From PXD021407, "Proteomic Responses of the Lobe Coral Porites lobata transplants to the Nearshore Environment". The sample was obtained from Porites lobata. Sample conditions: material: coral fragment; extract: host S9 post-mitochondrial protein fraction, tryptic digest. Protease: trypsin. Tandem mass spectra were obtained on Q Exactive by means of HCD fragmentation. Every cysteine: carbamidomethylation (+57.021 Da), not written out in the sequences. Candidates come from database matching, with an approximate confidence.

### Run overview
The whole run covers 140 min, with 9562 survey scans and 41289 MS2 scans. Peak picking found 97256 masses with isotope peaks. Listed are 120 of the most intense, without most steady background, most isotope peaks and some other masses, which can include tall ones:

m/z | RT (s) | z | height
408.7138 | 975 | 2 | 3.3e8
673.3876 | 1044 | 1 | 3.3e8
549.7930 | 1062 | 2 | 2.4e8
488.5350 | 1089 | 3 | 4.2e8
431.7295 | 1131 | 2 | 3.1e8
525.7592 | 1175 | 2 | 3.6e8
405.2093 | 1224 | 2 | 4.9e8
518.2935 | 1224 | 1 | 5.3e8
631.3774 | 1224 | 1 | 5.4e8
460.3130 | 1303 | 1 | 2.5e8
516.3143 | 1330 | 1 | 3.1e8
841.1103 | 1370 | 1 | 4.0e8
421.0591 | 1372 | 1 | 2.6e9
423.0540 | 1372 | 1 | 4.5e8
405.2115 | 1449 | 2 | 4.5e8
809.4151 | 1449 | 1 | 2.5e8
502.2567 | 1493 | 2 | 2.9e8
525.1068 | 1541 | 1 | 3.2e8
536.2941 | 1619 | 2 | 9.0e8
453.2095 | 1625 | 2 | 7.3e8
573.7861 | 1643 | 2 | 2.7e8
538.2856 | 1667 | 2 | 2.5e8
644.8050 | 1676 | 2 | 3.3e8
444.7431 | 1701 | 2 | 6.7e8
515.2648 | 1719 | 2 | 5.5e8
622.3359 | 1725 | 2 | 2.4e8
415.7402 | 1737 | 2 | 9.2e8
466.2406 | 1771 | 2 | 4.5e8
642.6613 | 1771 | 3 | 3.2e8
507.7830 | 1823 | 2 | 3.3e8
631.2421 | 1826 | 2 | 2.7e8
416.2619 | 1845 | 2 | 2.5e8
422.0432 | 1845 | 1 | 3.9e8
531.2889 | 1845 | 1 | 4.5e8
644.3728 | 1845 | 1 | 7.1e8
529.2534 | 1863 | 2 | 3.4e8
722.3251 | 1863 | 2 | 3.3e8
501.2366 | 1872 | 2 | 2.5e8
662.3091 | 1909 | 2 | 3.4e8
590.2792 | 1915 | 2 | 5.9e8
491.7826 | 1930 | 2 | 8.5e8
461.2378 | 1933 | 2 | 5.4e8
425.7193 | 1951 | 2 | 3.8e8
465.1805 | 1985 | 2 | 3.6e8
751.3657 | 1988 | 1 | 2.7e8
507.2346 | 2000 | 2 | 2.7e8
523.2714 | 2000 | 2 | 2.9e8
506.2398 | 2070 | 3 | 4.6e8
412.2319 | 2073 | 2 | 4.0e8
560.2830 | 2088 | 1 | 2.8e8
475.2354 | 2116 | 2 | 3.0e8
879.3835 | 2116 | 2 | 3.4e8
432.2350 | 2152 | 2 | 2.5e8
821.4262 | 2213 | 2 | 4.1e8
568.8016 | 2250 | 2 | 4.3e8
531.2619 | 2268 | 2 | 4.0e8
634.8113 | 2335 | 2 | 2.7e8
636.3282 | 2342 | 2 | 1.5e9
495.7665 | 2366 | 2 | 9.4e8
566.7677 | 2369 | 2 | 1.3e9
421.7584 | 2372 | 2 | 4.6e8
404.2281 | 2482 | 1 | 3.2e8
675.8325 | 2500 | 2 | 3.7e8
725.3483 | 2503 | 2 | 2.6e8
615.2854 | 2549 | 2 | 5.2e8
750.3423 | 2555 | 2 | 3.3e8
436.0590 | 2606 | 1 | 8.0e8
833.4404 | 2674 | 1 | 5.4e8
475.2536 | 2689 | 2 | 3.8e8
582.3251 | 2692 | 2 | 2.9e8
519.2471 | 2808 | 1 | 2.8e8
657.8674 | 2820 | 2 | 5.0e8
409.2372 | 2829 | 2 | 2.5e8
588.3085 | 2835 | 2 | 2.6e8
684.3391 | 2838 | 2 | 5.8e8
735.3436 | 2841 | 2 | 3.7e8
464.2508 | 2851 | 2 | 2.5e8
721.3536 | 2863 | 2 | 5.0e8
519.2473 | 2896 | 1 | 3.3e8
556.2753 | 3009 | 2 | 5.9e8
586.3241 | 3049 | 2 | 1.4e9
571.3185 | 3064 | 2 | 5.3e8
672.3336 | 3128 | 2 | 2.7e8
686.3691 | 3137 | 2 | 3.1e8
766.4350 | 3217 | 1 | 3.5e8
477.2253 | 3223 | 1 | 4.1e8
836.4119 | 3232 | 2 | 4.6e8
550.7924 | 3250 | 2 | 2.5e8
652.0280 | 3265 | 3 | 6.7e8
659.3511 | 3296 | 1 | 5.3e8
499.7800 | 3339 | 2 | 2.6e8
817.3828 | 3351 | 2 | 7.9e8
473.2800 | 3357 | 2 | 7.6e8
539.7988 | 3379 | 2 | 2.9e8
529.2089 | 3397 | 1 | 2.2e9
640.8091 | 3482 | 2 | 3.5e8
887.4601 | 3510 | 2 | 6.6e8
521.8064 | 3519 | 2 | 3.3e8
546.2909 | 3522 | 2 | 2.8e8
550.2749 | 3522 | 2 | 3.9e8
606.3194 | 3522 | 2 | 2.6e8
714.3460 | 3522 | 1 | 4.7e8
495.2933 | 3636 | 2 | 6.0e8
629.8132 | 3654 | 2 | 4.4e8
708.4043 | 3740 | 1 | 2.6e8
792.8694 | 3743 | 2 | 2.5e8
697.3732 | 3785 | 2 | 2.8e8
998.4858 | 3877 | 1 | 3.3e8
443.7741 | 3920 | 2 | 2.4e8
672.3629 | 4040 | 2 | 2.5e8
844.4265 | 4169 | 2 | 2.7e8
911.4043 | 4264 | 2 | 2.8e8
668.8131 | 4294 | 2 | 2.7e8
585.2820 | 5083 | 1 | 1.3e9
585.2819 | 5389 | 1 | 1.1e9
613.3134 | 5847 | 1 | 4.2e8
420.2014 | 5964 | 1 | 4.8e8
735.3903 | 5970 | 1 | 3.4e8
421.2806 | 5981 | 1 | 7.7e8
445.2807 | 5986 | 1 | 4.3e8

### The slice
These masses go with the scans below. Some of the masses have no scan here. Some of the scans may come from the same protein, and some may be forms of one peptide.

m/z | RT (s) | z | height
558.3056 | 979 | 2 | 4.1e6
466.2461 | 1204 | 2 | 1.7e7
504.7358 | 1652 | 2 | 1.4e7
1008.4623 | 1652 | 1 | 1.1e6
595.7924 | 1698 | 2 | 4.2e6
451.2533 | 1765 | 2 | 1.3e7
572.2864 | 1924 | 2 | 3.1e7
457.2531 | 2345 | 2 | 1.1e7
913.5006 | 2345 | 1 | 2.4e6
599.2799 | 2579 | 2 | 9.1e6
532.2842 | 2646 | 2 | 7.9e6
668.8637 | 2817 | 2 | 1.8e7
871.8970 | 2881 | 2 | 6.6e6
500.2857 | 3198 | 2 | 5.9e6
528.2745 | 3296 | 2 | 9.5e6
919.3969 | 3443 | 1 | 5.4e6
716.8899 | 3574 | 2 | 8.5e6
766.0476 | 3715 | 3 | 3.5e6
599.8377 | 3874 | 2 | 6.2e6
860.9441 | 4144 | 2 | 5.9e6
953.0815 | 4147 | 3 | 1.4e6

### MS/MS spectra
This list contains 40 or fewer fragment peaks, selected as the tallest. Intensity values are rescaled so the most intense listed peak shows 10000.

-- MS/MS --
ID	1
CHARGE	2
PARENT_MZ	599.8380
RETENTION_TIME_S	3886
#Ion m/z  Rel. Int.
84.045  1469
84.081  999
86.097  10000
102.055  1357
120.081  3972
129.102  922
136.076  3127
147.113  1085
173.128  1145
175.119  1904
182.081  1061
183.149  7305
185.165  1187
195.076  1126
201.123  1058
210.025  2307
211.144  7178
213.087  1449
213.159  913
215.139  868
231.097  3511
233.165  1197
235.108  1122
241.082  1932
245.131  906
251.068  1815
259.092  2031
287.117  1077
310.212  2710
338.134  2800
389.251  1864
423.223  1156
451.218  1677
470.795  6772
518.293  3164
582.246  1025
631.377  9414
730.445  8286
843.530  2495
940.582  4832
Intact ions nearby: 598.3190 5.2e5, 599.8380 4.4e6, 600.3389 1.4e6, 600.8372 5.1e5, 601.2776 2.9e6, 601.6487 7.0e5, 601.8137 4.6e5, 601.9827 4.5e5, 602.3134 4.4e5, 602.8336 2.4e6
Fragment matches: 175.119 (y(1)); 389.251 (y(3)); 518.293 (y(4)); 631.377 (y(5)); 730.445 (y(6)); 843.530 (y(7)); 940.582 (y(8)); 470.795 (y(8)²⁺); 259.092 (b(2)); 241.082 (b(2)-H2O); 338.134 (b(3)-H2O); 451.218 (b(4)-H2O); 102.055 (a(1)); 231.097 (a(2)); 183.149 (internal PL-CO); 185.165 (internal LV-CO); 211.144 (internal PL); 213.159 (internal LV); 215.139 (internal IT); 310.212 (internal PLV); 84.045 (Imm-E-H2O); 86.097 (Imm-L/I)
Proposed peptide: EEPLVLEITR, 99%

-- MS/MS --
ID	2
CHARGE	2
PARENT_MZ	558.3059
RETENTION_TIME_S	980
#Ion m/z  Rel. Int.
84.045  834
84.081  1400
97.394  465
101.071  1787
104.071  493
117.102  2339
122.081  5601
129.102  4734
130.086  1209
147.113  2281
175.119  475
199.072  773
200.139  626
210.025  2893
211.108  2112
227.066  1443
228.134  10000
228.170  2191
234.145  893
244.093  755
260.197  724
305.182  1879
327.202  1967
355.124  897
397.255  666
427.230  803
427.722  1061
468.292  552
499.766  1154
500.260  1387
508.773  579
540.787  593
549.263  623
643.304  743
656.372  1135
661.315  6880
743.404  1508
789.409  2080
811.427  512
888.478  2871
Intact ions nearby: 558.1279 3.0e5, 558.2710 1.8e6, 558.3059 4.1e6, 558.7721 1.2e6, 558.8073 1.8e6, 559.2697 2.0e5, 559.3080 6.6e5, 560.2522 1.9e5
Fragment matches: 147.113 (y(1)); 234.145 (y(2)); 305.182 (y(3)); 661.315 (y(7)); 789.409 (y(8)); 888.478 (y(9)); 508.773 (y(10)²⁺); 228.134 (b(2)); 327.202 (b(3)); 811.427 (b(8)); 129.102 (y(1)-H2O); 130.086 (y(1)-NH3); 643.304 (y(7)-H2O); 499.766 (y(10)-H2O²⁺); 500.260 (y(10)-NH3²⁺); 211.108 (b(2)-NH3); 200.139 (a(2)); 228.170 (internal VK); 244.093 (internal GDA); 84.045 (Imm-Q-NH3); 84.081 (Imm-K-NH3); 101.071 (Imm-Q)
Proposed peptide: VQVKPSGDASK, 99%
Probable co-eluting peptide: EDQSSTAHLK (2+, m/z 558.27): 260.197 (y(2)); 397.255 (y(3)); 468.292 (y(4)); 656.372 (y(6)); 743.404 (y(7))

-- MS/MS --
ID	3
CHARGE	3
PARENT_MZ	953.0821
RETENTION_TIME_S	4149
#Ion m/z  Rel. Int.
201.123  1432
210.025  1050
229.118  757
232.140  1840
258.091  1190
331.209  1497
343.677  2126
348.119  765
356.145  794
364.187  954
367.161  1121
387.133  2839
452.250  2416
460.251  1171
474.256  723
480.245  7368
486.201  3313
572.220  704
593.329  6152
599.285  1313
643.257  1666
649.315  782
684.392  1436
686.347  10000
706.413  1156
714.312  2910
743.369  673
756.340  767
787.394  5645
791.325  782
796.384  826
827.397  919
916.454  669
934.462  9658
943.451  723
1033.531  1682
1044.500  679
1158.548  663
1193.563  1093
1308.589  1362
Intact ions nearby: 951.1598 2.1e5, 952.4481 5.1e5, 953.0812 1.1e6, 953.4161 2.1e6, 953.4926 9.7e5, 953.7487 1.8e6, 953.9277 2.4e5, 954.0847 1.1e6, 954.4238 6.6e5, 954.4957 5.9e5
Fragment matches: 232.140 (y(2)); 331.209 (y(3)); 460.251 (y(4)); 686.347 (y(6)); 343.677 (y(6)²⁺); 787.394 (y(7)); 934.462 (y(8)); 1033.531 (y(9)); 1193.563 (y(10)); 1308.589 (y(11)); 229.118 (b(2)); 486.201 (b(4)); 714.312 (b(6)); 827.397 (b(7)); 916.454 (y(8)-H2O); 201.123 (a(2)); 258.091 (internal PC); 356.145 (internal PEE); 387.133 (internal PCE); 599.285 (internal PCEVL)
Proposed peptide: EVPCEVLDNGDGTYDCVFTPEEVGR, 99%

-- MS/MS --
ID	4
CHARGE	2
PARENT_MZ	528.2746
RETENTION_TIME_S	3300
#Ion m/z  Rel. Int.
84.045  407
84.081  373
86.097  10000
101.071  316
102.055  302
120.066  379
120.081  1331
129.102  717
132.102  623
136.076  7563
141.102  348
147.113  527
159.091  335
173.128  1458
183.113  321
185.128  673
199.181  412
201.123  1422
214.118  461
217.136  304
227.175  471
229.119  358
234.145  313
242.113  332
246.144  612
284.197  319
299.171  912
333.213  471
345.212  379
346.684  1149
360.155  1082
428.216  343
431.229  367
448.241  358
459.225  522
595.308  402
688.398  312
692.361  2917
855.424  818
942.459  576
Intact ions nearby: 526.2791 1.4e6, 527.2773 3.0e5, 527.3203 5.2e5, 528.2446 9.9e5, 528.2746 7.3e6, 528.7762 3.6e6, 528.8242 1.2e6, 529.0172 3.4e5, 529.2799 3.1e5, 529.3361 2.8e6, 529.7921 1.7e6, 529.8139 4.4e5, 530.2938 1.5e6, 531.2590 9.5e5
Fragment matches: 147.113 (y(1)); 234.145 (y(2)); 333.213 (y(3)); 448.241 (y(4)); 595.308 (y(5)); 692.361 (y(6)); 346.684 (y(6)²⁺); 855.424 (y(7)); 428.216 (y(7)²⁺); 942.459 (y(8)); 201.123 (b(2)); 129.102 (y(1)-H2O); 183.113 (b(2)-H2O); 173.128 (a(2)); 360.155 (internal PFD); 459.225 (internal PFDV); 84.081 (Imm-K-NH3); 86.097 (Imm-L/I); 120.081 (Imm-F); 136.076 (Imm-Y)
Proposed peptide: ISYPFDVSK, 99%

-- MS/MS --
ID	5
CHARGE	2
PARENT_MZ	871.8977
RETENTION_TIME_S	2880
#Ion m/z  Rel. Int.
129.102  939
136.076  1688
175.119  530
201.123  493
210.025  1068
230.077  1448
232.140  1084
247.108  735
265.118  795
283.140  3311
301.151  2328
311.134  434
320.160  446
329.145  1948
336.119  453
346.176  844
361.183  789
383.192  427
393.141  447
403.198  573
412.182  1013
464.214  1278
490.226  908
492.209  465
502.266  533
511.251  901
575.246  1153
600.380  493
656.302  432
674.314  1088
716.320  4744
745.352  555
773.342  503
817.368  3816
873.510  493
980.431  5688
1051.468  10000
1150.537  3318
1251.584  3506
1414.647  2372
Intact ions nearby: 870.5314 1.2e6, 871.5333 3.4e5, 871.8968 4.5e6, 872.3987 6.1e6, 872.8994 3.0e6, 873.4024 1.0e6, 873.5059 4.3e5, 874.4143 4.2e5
Fragment matches: 175.119 (y(1)); 232.140 (y(2)); 361.183 (y(3)); 490.226 (y(4)); 716.320 (y(6)); 817.368 (y(7)); 980.431 (y(8)); 1051.468 (y(9)); 1150.537 (y(10)); 1251.584 (y(11)); 1414.647 (y(12)); 230.077 (b(3)); 329.145 (b(4)); 492.209 (b(5)); 311.134 (b(4)-H2O); 575.246 (b(6)-H2O); 674.314 (b(7)-H2O); 745.352 (b(8)-H2O); 301.151 (a(4)); 464.214 (a(5)); 201.123 (internal TV); 247.108 (internal YT-H2O); 265.118 (internal YT); 320.160 (internal GVY); 136.076 (Imm-Y)
Proposed peptide: GDGVYTVAYTPEEEGR, 99%

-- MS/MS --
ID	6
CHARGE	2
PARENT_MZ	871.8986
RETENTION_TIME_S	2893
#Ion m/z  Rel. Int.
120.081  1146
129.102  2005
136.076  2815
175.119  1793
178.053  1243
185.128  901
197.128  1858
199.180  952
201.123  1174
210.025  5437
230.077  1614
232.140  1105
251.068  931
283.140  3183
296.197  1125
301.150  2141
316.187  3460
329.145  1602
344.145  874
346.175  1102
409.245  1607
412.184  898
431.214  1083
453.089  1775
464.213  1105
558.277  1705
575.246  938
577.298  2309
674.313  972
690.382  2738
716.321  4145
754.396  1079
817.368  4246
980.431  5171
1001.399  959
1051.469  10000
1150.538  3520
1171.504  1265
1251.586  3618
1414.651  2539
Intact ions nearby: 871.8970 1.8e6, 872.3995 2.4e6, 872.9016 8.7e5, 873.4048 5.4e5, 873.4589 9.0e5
Same precursor as scan 5 and at about the same time. Shared peaks include scan 5's y(2), y(6), y(7), y(8), y(9), y(10), y(11) and y(12).
Fragment matches: 175.119 (y(1)); 232.140 (y(2)); 716.321 (y(6)); 817.368 (y(7)); 980.431 (y(8)); 1051.469 (y(9)); 1150.538 (y(10)); 1251.586 (y(11)); 1414.651 (y(12)); 230.077 (b(3)); 329.145 (b(4)); 575.246 (b(6)-H2O); 674.313 (b(7)-H2O); 301.150 (a(4)); 201.123 (internal TV); 136.076 (Imm-Y)
Proposed peptide: GDGVYTVAYTPEEEGR, 99%

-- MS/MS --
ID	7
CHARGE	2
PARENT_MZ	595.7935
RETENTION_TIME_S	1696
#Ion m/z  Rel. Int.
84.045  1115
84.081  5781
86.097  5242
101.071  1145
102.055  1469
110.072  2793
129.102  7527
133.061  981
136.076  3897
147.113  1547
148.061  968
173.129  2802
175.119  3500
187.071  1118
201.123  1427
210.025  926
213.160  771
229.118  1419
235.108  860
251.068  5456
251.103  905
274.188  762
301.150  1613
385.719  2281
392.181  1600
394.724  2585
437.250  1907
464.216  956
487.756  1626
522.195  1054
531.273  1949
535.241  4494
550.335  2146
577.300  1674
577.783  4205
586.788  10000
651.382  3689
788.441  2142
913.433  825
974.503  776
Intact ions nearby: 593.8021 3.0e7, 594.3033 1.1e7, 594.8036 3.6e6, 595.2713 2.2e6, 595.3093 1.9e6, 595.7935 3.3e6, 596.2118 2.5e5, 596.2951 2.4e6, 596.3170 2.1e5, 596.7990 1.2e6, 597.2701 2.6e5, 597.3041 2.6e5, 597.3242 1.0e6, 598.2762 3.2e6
Fragment matches: 175.119 (y(1)); 274.188 (y(2)); 437.250 (y(3)); 550.335 (y(4)); 651.382 (y(5)); 788.441 (y(6)); 394.724 (y(6)²⁺); 974.503 (y(8)); 487.756 (y(8)²⁺); 531.273 (y(9)²⁺); 385.719 (y(6)-H2O²⁺); 522.195 (b(5)-H2O); 102.055 (a(1)); 586.788 (parent-H2O²⁺); 187.071 (internal GE); 84.045 (Imm-E-H2O); 86.097 (Imm-L/I); 110.072 (Imm-H); 136.076 (Imm-Y)
Proposed peptide: ESGEHTIYVR, 99%

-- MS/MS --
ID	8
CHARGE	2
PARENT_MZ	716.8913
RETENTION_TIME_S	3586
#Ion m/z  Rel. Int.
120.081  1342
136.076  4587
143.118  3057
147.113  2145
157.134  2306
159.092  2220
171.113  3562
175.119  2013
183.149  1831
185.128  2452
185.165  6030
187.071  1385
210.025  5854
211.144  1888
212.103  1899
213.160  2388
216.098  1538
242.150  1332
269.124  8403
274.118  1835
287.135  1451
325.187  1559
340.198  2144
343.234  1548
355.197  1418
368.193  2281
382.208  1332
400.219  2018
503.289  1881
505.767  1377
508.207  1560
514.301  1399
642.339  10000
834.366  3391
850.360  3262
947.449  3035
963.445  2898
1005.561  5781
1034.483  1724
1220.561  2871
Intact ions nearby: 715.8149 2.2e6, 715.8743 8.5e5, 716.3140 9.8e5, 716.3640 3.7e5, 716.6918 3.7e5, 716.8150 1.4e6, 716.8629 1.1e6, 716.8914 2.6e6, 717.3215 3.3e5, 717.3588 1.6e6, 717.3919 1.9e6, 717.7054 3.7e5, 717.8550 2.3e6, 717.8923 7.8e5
Fragment matches: 147.113 (y(1)); 1005.561 (y(9)); 503.289 (y(9)²⁺); 171.113 (b(2)); 242.150 (b(3)); 143.118 (a(2)); 120.081 (Imm-F)
Proposed peptide: GLAGEPAEFTIVTK, 90%

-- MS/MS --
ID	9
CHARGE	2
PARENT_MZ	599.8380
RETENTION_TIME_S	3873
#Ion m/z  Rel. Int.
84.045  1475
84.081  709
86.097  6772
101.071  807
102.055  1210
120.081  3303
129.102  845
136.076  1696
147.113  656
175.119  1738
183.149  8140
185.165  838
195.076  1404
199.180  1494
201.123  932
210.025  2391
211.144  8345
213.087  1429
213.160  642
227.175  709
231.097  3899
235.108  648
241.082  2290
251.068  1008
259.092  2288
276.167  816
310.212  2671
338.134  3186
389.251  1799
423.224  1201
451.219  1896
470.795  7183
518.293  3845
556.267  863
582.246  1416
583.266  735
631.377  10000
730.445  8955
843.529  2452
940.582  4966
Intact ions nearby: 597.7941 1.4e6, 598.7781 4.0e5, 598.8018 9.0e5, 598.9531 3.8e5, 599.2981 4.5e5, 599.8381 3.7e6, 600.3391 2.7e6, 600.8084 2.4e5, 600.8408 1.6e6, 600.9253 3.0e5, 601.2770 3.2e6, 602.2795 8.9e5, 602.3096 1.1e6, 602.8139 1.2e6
The same precursor as scan 1 and at about the same time. The peaks in common include that scan's y(1), y(3), y(4), y(5), y(6), y(7), y(8) and y(8)²⁺.
Fragment matches: 175.119 (y(1)); 276.167 (y(2)); 389.251 (y(3)); 518.293 (y(4)); 631.377 (y(5)); 730.445 (y(6)); 843.529 (y(7)); 940.582 (y(8)); 470.795 (y(8)²⁺); 259.092 (b(2)); 241.082 (b(2)-H2O); 338.134 (b(3)-H2O); 451.219 (b(4)-H2O); 102.055 (a(1)); 231.097 (a(2)); 183.149 (internal PL-CO); 185.165 (internal LV-CO); 211.144 (internal PL); 213.160 (internal LV); 310.212 (internal PLV); 84.045 (Imm-E-H2O); 86.097 (Imm-L/I)
Proposed peptide: EEPLVLEITR, 99%

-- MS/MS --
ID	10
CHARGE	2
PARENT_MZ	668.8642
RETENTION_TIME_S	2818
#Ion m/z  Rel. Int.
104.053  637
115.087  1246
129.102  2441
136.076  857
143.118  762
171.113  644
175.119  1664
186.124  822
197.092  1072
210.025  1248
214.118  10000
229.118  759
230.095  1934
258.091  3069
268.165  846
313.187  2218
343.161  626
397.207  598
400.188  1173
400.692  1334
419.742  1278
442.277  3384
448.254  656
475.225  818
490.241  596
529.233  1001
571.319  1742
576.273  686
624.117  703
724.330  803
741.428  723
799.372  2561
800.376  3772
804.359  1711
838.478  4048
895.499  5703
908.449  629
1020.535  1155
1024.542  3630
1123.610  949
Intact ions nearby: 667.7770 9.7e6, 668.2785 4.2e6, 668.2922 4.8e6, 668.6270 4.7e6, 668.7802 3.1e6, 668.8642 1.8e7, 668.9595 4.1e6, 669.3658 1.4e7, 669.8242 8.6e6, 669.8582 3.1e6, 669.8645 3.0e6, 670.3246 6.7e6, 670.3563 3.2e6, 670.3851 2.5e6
Fragment matches: 175.119 (y(1)); 442.277 (y(4)); 571.319 (y(5)); 741.428 (y(7)); 838.478 (y(8)); 419.742 (y(8)²⁺); 895.499 (y(9)); 448.254 (y(9)²⁺); 1024.542 (y(10)); 1123.610 (y(11)); 214.118 (b(2)); 313.187 (b(3)); 197.092 (b(2)-NH3); 186.124 (a(2)); 143.118 (internal GI-CO); 171.113 (internal GI); 229.118 (internal VE); 268.165 (internal PGI); 343.161 (internal NVE); 397.207 (internal PGIE)
Proposed peptide: VNVEGPGIEPGIR, 99%

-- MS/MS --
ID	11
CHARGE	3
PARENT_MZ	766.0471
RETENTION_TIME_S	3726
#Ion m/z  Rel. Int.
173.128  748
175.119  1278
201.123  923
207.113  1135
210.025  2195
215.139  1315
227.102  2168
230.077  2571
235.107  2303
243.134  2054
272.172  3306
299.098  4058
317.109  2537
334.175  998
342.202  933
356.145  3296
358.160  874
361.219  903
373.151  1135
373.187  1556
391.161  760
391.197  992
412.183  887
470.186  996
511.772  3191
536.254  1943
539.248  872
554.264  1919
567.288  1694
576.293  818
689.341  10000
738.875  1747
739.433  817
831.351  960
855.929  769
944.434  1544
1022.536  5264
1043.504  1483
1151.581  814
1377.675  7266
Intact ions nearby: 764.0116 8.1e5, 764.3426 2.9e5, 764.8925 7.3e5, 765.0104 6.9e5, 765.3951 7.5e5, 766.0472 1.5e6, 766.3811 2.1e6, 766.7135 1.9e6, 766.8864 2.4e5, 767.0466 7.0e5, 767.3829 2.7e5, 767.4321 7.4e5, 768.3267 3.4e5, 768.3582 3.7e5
Fragment matches: 175.119 (y(1)); 361.219 (y(3)); 1022.536 (y(9)); 511.772 (y(9)²⁺); 1151.581 (y(10)); 576.293 (y(10)²⁺); 1377.675 (y(12)); 689.341 (y(12)²⁺); 738.875 (y(13)²⁺); 855.929 (y(15)²⁺); 230.077 (b(2)); 317.109 (b(3)); 567.288 (y(10)-H2O²⁺); 299.098 (b(3)-H2O); 412.183 (b(4)-H2O); 470.186 (b(5)-NH3); 173.128 (internal SL-CO); 201.123 (internal SL); 207.113 (internal SF-CO); 227.102 (internal PE); 235.107 (internal SF); 334.175 (internal VSF); 356.145 (internal PEE); 391.197 (internal GVSF)
Proposed peptide: DNSLGVSFVPEEPGEHQISVR, 99%

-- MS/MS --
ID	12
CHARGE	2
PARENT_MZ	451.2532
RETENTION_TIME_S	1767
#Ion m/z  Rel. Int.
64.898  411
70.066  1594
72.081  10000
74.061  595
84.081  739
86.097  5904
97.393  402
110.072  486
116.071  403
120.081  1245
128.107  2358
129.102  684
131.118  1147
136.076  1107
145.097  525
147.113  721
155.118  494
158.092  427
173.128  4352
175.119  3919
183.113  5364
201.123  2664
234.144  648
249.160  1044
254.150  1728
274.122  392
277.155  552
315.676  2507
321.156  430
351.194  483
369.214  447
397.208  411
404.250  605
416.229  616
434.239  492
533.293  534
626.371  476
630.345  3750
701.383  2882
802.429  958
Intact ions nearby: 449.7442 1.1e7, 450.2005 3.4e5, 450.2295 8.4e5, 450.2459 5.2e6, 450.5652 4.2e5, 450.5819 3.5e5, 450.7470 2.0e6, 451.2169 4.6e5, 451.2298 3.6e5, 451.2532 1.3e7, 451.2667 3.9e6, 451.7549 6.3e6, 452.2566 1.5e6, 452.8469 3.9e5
Fragment matches: 147.113 (y(1)); 234.144 (y(2)); 404.250 (y(4)); 533.293 (y(5)); 630.345 (y(6)); 315.676 (y(6)²⁺); 701.383 (y(7)); 351.194 (y(7)²⁺); 802.429 (y(8)); 201.123 (b(2)); 369.214 (b(4)); 129.102 (y(1)-H2O); 183.113 (b(2)-H2O); 254.150 (b(3)-H2O); 173.128 (a(2)); 397.208 (internal PEGL); 70.066 (Imm-P); 72.081 (Imm-V); 74.061 (Imm-T); 84.081 (Imm-K-NH3); 86.097 (Imm-L/I)
Proposed peptide: VTAPEGLSK, 99%

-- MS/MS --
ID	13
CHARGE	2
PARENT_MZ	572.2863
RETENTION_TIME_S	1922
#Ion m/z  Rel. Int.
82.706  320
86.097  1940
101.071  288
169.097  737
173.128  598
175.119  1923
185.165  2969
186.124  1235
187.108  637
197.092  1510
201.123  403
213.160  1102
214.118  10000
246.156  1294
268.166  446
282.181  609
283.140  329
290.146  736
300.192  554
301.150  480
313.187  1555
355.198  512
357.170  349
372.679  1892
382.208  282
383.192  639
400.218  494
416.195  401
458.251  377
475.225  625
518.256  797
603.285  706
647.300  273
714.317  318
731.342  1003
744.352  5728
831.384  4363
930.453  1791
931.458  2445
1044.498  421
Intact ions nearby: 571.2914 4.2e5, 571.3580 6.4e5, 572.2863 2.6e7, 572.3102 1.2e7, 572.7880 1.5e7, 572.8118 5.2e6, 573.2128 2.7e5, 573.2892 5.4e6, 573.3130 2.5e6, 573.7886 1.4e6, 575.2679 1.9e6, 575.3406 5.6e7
Fragment matches: 175.119 (y(1)); 290.146 (y(2)); 518.256 (y(4)); 647.300 (y(5)); 744.352 (y(6)); 372.679 (y(6)²⁺); 831.384 (y(7)); 416.195 (y(7)²⁺); 930.453 (y(8)); 1044.498 (y(9)); 214.118 (b(2)); 313.187 (b(3)); 400.218 (b(4)); 197.092 (b(2)-NH3); 382.208 (b(4)-H2O); 383.192 (b(4)-NH3); 186.124 (a(2)); 169.097 (internal VS-H2O); 187.108 (internal VS); 283.140 (internal NVS-H2O); 301.150 (internal NVS)
Proposed peptide: VNVSPEVEDR, 99%

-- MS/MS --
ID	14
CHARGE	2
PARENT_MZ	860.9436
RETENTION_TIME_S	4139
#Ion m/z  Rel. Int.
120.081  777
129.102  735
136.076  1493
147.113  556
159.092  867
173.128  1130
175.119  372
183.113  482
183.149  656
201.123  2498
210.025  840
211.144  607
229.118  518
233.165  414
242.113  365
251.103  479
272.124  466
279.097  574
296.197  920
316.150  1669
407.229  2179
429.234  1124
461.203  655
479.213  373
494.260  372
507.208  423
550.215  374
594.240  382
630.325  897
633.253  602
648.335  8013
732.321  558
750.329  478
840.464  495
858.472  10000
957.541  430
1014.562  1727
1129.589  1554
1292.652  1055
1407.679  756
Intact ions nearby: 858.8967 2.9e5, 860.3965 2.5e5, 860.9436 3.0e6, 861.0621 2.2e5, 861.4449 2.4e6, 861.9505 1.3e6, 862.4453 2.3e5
Fragment matches: 147.113 (y(1)); 407.229 (y(3)); 494.260 (y(4)); 648.335 (y(6)); 858.472 (y(8)); 957.541 (y(9)); 1014.562 (y(10)); 1129.589 (y(11)); 1292.652 (y(12)); 1407.679 (y(13)); 201.123 (b(2)); 429.234 (b(4)); 129.102 (y(1)-H2O); 630.325 (y(6)-H2O); 840.464 (y(8)-H2O); 183.113 (b(2)-H2O); 296.197 (b(3)-H2O); 173.128 (a(2)); 183.149 (internal PL-CO); 211.144 (internal PL); 229.118 (internal LD); 242.113 (internal PGS); 251.103 (internal DY-CO); 272.124 (internal DGV); 279.097 (internal DY); 316.150 (internal SLD); 479.213 (internal SLDY); 507.208 (internal LDYD); 136.076 (Imm-Y)
Proposed peptide: LSLDYDGVPLPGSPYK, 99%

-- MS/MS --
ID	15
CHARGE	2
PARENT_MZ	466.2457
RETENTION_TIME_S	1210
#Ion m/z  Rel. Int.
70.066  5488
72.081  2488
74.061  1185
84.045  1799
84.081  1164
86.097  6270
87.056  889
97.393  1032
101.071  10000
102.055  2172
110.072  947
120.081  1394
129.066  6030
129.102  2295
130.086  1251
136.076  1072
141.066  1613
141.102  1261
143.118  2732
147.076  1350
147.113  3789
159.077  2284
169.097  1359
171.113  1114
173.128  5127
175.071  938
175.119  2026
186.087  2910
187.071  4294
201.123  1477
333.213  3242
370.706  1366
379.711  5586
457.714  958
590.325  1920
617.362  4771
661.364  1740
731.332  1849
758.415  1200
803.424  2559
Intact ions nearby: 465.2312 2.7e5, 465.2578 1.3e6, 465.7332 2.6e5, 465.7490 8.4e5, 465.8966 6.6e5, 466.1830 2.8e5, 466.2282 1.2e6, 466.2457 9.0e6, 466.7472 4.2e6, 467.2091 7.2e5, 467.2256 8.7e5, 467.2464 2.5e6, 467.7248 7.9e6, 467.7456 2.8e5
Fragment matches: 147.113 (y(1)); 333.213 (y(3)); 617.362 (y(6)); 803.424 (y(8)); 129.066 (b(2)); 186.087 (b(3)); 129.102 (y(1)-H2O); 130.086 (y(1)-NH3); 101.071 (a(2)); 72.081 (Imm-V); 84.045 (Imm-E-H2O); 84.081 (Imm-K-NH3); 102.055 (Imm-E)
Proposed peptide: GAGEGQVSVK, 99%

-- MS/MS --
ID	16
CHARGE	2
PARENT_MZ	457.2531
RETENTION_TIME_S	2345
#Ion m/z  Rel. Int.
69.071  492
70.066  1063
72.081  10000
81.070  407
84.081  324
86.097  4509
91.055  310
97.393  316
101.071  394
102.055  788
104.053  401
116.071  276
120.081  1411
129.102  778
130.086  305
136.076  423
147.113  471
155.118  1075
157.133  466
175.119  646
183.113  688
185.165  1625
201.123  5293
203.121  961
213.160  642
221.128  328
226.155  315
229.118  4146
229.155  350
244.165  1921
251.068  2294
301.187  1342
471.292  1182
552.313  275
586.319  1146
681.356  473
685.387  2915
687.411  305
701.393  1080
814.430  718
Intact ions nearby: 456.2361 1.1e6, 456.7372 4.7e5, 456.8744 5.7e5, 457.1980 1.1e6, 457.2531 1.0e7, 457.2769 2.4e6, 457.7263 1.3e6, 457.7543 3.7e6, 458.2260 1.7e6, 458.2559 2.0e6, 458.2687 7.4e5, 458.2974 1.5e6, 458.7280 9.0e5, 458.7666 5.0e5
Fragment matches: 147.113 (y(1)); 244.165 (y(2)); 301.187 (y(3)); 471.292 (y(5)); 586.319 (y(6)); 685.387 (y(7)); 814.430 (y(8)); 229.118 (b(2)); 129.102 (y(1)-H2O); 130.086 (y(1)-NH3); 226.155 (y(2)-H2O); 201.123 (a(2)); 70.066 (Imm-P); 72.081 (Imm-V); 84.081 (Imm-K-NH3); 86.097 (Imm-L/I); 102.055 (Imm-E)
Proposed peptide: VEVDGLGPK, 98%

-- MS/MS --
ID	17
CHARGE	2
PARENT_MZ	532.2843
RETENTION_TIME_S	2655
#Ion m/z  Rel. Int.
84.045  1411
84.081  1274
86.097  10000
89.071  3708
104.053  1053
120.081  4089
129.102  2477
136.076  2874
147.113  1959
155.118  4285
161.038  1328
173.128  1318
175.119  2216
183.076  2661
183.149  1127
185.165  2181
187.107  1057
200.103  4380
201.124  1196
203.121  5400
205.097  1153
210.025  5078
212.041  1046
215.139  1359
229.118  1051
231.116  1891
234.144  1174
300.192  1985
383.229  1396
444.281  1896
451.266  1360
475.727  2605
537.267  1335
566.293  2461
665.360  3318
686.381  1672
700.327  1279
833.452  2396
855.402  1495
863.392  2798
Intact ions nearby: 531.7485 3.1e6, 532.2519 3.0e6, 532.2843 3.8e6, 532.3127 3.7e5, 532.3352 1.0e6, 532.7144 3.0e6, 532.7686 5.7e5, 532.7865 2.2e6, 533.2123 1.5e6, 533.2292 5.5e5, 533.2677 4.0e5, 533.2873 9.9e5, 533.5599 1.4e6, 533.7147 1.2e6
Fragment matches: 147.113 (y(1)); 234.144 (y(2)); 444.281 (y(4)); 686.381 (y(7)); 833.452 (y(8)); 231.116 (b(2)); 129.102 (y(1)-H2O); 203.121 (a(2)); 84.045 (Imm-Q-NH3); 84.081 (Imm-K-NH3); 86.097 (Imm-L/I); 104.053 (Imm-M); 120.081 (Imm-F)
Proposed peptide: VMFGGQPISK, 99%

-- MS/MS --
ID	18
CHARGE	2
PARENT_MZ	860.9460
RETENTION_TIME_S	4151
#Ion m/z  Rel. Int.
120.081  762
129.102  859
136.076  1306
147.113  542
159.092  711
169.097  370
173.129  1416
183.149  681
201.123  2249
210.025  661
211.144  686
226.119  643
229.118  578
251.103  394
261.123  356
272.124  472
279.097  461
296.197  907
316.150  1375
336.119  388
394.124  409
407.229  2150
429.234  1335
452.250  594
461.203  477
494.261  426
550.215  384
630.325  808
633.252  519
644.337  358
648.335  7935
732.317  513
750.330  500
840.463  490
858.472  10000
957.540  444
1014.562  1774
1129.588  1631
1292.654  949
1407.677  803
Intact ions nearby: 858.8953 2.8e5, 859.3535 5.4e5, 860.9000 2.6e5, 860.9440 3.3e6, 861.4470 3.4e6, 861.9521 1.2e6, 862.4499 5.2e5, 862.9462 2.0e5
Same precursor as scan 14 and at about the same time. Recurring here: scan 14's y(4), y(6), y(8), y(9), y(10), y(11), y(12) and y(13).
Fragment matches: 147.113 (y(1)); 407.229 (y(3)); 494.261 (y(4)); 648.335 (y(6)); 858.472 (y(8)); 957.540 (y(9)); 1014.562 (y(10)); 1129.588 (y(11)); 1292.654 (y(12)); 1407.677 (y(13)); 201.123 (b(2)); 429.234 (b(4)); 129.102 (y(1)-H2O); 630.325 (y(6)-H2O); 840.463 (y(8)-H2O); 296.197 (b(3)-H2O); 173.129 (a(2)); 183.149 (internal PL-CO); 211.144 (internal PL); 229.118 (internal LD); 251.103 (internal DY-CO); 261.123 (internal PY); 272.124 (internal DGV); 279.097 (internal DY); 316.150 (internal SLD); 336.119 (internal YDG); 394.124 (internal DYD); 452.250 (internal PLPGS); 136.076 (Imm-Y)
Proposed peptide: LSLDYDGVPLPGSPYK, 99%

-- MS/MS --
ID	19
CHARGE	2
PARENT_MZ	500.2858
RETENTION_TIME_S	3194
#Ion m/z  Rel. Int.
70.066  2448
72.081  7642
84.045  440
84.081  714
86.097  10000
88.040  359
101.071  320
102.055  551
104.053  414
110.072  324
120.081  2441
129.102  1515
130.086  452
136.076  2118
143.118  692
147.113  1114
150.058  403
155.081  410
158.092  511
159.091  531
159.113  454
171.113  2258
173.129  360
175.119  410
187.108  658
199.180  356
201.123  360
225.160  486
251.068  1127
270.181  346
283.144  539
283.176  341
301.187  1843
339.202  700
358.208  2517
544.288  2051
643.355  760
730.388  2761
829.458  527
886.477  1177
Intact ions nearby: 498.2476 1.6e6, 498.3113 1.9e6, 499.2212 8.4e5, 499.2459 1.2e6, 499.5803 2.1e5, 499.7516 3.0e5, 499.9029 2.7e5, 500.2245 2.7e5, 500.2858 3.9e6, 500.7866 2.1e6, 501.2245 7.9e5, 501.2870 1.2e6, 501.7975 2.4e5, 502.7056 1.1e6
Fragment matches: 147.113 (y(1)); 301.187 (y(3)); 358.208 (y(4)); 544.288 (y(5)); 643.355 (y(6)); 730.388 (y(7)); 829.458 (y(8)); 886.477 (y(9)); 171.113 (b(2)); 270.181 (b(3)); 129.102 (y(1)-H2O); 130.086 (y(1)-NH3); 187.108 (y(2)-NH3); 283.176 (y(3)-H2O); 339.202 (b(4)-H2O); 143.118 (a(2)); 155.081 (internal GP); 70.066 (Imm-P); 72.081 (Imm-V); 84.081 (Imm-K-NH3); 86.097 (Imm-L/I); 159.091 (Imm-W)
Proposed peptide: LGVSVWGPGK, 99%

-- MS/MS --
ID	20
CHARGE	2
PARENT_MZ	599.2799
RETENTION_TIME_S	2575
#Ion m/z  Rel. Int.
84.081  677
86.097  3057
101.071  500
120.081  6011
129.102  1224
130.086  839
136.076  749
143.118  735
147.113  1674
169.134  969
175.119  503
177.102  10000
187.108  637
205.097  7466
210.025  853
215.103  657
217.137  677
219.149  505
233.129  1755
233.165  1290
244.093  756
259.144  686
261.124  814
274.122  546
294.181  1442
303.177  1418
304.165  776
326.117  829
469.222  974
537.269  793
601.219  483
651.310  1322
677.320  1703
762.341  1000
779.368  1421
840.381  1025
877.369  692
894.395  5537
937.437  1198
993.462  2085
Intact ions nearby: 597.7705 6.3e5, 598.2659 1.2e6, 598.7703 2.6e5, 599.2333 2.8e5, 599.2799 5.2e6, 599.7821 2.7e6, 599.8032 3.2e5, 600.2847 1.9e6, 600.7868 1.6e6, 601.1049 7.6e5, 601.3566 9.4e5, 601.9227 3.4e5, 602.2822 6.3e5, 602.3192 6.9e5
Fragment matches: 147.113 (y(1)); 294.181 (y(2)); 537.269 (y(4)); 651.310 (y(5)); 779.368 (y(6)); 894.395 (y(7)); 993.462 (y(8)); 205.097 (b(2)); 304.165 (b(3)); 129.102 (y(1)-H2O); 130.086 (y(1)-NH3); 762.341 (y(6)-NH3); 877.369 (y(7)-NH3); 177.102 (a(2)); 187.108 (internal VD-CO); 215.103 (internal VD); 244.093 (internal DQ); 84.081 (Imm-K-NH3); 101.071 (Imm-Q); 120.081 (Imm-F)
Proposed peptide: GFVDQNNEFK, 99%

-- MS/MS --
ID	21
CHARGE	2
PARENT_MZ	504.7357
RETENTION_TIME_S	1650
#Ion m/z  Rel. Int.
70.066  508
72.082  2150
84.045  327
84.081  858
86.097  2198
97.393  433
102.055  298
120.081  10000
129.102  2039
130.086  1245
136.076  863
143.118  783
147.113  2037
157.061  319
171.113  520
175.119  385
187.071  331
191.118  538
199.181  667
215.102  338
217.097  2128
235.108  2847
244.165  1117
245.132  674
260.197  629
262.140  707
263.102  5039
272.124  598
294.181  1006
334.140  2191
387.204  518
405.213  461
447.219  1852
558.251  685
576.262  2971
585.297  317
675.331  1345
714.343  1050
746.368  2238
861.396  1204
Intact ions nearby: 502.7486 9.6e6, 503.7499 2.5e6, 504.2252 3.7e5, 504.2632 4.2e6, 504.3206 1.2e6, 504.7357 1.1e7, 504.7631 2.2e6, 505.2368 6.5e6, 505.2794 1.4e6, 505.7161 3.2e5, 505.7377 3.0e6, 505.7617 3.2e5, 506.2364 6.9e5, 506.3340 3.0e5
Fragment matches: 147.113 (y(1)); 262.140 (y(2)); 447.219 (y(5)); 576.262 (y(6)); 675.331 (y(7)); 746.368 (y(8)); 861.396 (y(9)); 263.102 (b(2)); 334.140 (b(3)); 129.102 (y(1)-H2O); 130.086 (y(1)-NH3); 558.251 (y(6)-H2O); 235.108 (a(2)); 143.118 (internal AV-CO); 171.113 (internal AV); 187.071 (internal DA); 72.082 (Imm-V); 84.045 (Imm-E-H2O); 84.081 (Imm-K-NH3); 102.055 (Imm-E); 120.081 (Imm-F)
Proposed peptide: FDAVEGGADK, 99%

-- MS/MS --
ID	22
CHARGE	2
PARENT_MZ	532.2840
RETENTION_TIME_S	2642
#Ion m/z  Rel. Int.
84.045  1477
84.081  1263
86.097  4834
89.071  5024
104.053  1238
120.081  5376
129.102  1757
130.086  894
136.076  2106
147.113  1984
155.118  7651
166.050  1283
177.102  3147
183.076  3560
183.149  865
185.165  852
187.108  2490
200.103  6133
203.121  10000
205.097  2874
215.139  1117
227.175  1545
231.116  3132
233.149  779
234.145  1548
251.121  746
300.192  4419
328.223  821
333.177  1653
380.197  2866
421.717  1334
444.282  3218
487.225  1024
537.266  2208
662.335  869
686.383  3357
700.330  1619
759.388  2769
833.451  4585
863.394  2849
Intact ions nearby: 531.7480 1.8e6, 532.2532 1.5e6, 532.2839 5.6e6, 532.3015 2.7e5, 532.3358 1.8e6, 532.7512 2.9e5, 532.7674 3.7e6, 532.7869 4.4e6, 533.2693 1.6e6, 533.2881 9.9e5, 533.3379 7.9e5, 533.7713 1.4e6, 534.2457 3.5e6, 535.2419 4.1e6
Same precursor as scan 17 and at about the same time. Recurring here: scan 17's b(2), y(1), y(2), y(4), y(7) and y(8).
Fragment matches: 147.113 (y(1)); 234.145 (y(2)); 444.282 (y(4)); 686.383 (y(7)); 833.451 (y(8)); 231.116 (b(2)); 129.102 (y(1)-H2O); 130.086 (y(1)-NH3); 203.121 (a(2)); 84.045 (Imm-Q-NH3); 84.081 (Imm-K-NH3); 86.097 (Imm-L/I); 104.053 (Imm-M); 120.081 (Imm-F)
Proposed peptide: VMFGGQPISK, 99%

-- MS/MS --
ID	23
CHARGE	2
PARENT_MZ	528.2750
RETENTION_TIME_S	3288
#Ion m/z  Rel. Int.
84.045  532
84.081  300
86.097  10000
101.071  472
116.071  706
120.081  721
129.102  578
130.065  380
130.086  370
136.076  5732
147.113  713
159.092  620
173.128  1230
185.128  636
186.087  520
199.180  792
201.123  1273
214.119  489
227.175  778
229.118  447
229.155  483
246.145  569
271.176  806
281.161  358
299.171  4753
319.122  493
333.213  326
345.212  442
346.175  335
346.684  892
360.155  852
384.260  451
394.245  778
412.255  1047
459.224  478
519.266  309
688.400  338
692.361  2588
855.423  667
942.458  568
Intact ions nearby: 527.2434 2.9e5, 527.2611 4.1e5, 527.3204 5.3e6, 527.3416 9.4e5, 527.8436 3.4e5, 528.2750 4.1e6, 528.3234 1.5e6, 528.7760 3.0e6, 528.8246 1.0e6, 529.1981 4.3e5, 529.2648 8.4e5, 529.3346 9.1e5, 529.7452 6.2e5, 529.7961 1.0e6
Same precursor as scan 4 and at about the same time. Shared peaks include that scan's b(2), y(1), y(3), y(6), y(6)²⁺, y(7) and y(8).
Fragment matches: 147.113 (y(1)); 333.213 (y(3)); 692.361 (y(6)); 346.684 (y(6)²⁺); 855.423 (y(7)); 942.458 (y(8)); 201.123 (b(2)); 129.102 (y(1)-H2O); 130.086 (y(1)-NH3); 346.175 (b(3)-H2O); 173.128 (a(2)); 519.266 (parent-H2O²⁺); 360.155 (internal PFD); 459.224 (internal PFDV); 84.081 (Imm-K-NH3); 86.097 (Imm-L/I); 120.081 (Imm-F); 136.076 (Imm-Y)
Proposed peptide: ISYPFDVSK, 99%

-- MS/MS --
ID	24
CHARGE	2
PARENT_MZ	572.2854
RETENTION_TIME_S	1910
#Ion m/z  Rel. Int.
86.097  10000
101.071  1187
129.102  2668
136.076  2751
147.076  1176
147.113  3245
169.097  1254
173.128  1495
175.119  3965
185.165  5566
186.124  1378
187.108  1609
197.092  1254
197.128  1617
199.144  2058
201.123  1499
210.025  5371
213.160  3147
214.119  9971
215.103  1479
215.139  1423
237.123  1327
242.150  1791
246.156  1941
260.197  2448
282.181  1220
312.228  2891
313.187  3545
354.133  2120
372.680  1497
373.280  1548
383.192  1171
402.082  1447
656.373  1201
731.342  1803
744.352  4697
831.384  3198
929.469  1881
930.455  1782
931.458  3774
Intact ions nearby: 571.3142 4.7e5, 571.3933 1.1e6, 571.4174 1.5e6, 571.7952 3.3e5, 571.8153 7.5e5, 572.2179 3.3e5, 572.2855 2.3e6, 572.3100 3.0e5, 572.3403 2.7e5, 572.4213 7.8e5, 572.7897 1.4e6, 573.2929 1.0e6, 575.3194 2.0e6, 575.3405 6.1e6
The same precursor as scan 13 and at about the same time. Recurring here: scan 13's b(2), b(3), y(1), y(6), y(6)²⁺, y(7) and y(8).
Fragment matches: 175.119 (y(1)); 744.352 (y(6)); 372.680 (y(6)²⁺); 831.384 (y(7)); 930.455 (y(8)); 214.119 (b(2)); 313.187 (b(3)); 197.092 (b(2)-NH3); 383.192 (b(4)-NH3); 186.124 (a(2))
Proposed peptide: VNVSPEVEDR, 90%

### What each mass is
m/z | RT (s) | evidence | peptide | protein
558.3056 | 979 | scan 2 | VQVKPSGDASK | Calponin-homology (CH) domain-containing protein (A0ABN8RDG1)
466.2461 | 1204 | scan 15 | GAGEGQVSVK | Calponin-homology (CH) domain-containing protein (A0ABN8RDG1)
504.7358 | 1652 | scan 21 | FDAVEGGADK | Calponin-homology (CH) domain-containing protein (A0ABN8RDG1)
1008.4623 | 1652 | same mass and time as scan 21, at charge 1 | FDAVEGGADK | Calponin-homology (CH) domain-containing protein (A0ABN8RDG1)
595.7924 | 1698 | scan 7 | ESGEHTIYVR | Calponin-homology (CH) domain-containing protein (A0ABN8RDG1)
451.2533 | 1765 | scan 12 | VTAPEGLSK | Calponin-homology (CH) domain-containing protein (A0ABN8RDG1)
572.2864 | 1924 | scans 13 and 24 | VNVSPEVEDR | Calponin-homology (CH) domain-containing protein (A0ABN8RDG1)
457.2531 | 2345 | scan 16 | VEVDGLGPK | Calponin-homology (CH) domain-containing protein (A0ABN8RDG1)
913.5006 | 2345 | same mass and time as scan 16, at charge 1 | VEVDGLGPK | Calponin-homology (CH) domain-containing protein (A0ABN8RDG1)
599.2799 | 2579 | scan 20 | GFVDQNNEFK | Calponin-homology (CH) domain-containing protein (A0ABN8RDG1)
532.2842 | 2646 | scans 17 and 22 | VMFGGQPISK | Calponin-homology (CH) domain-containing protein (A0ABN8RDG1)
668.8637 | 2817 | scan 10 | VNVEGPGIEPGIR | Calponin-homology (CH) domain-containing protein (A0ABN8RDG1)
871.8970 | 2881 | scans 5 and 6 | GDGVYTVAYTPEEEGR | Calponin-homology (CH) domain-containing protein (A0ABN8RDG1)
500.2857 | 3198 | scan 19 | LGVSVWGPGK | Calponin-homology (CH) domain-containing protein (A0ABN8RDG1)
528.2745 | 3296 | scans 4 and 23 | ISYPFDVSK | Calponin-homology (CH) domain-containing protein (A0ABN8RDG1)
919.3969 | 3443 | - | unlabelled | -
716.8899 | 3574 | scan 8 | GLAGEPAEFTIVTK | Calponin-homology (CH) domain-containing protein (A0ABN8RDG1)
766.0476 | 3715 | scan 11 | DNSLGVSFVPEEPGEHQISVR | Calponin-homology (CH) domain-containing protein (A0ABN8RDG1)
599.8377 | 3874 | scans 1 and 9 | EEPLVLEITR | Calponin-homology (CH) domain-containing protein (A0ABN8RDG1)
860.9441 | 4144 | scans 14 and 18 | LSLDYDGVPLPGSPYK | Calponin-homology (CH) domain-containing protein (A0ABN8RDG1)
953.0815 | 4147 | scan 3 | EVPCEVLDNGDGTYDCVFTPEEVGR | Calponin-homology (CH) domain-containing protein (A0ABN8RDG1)

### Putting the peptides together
- Scans 1, 2, 3, 4, 5, 6, 7, 8, 9, 10, 11, 12, 13, 14, 15, 16, 17, 18, 19, 20, 21, 22, 23 and 24: 18 peptides of Calponin-homology (CH) domain-containing protein (PLOB_00019241, A0ABN8RDG1). These scans cover residues 491-500, 582-591, 629-638, 952-961, 1026-1047, 1471-1486, 1599-1618, 1652-1676, 1784-1809, 1820-1833, 2171-2179, 2308-2338, 2725-2734 and 2845-2854 of its 3139 residues.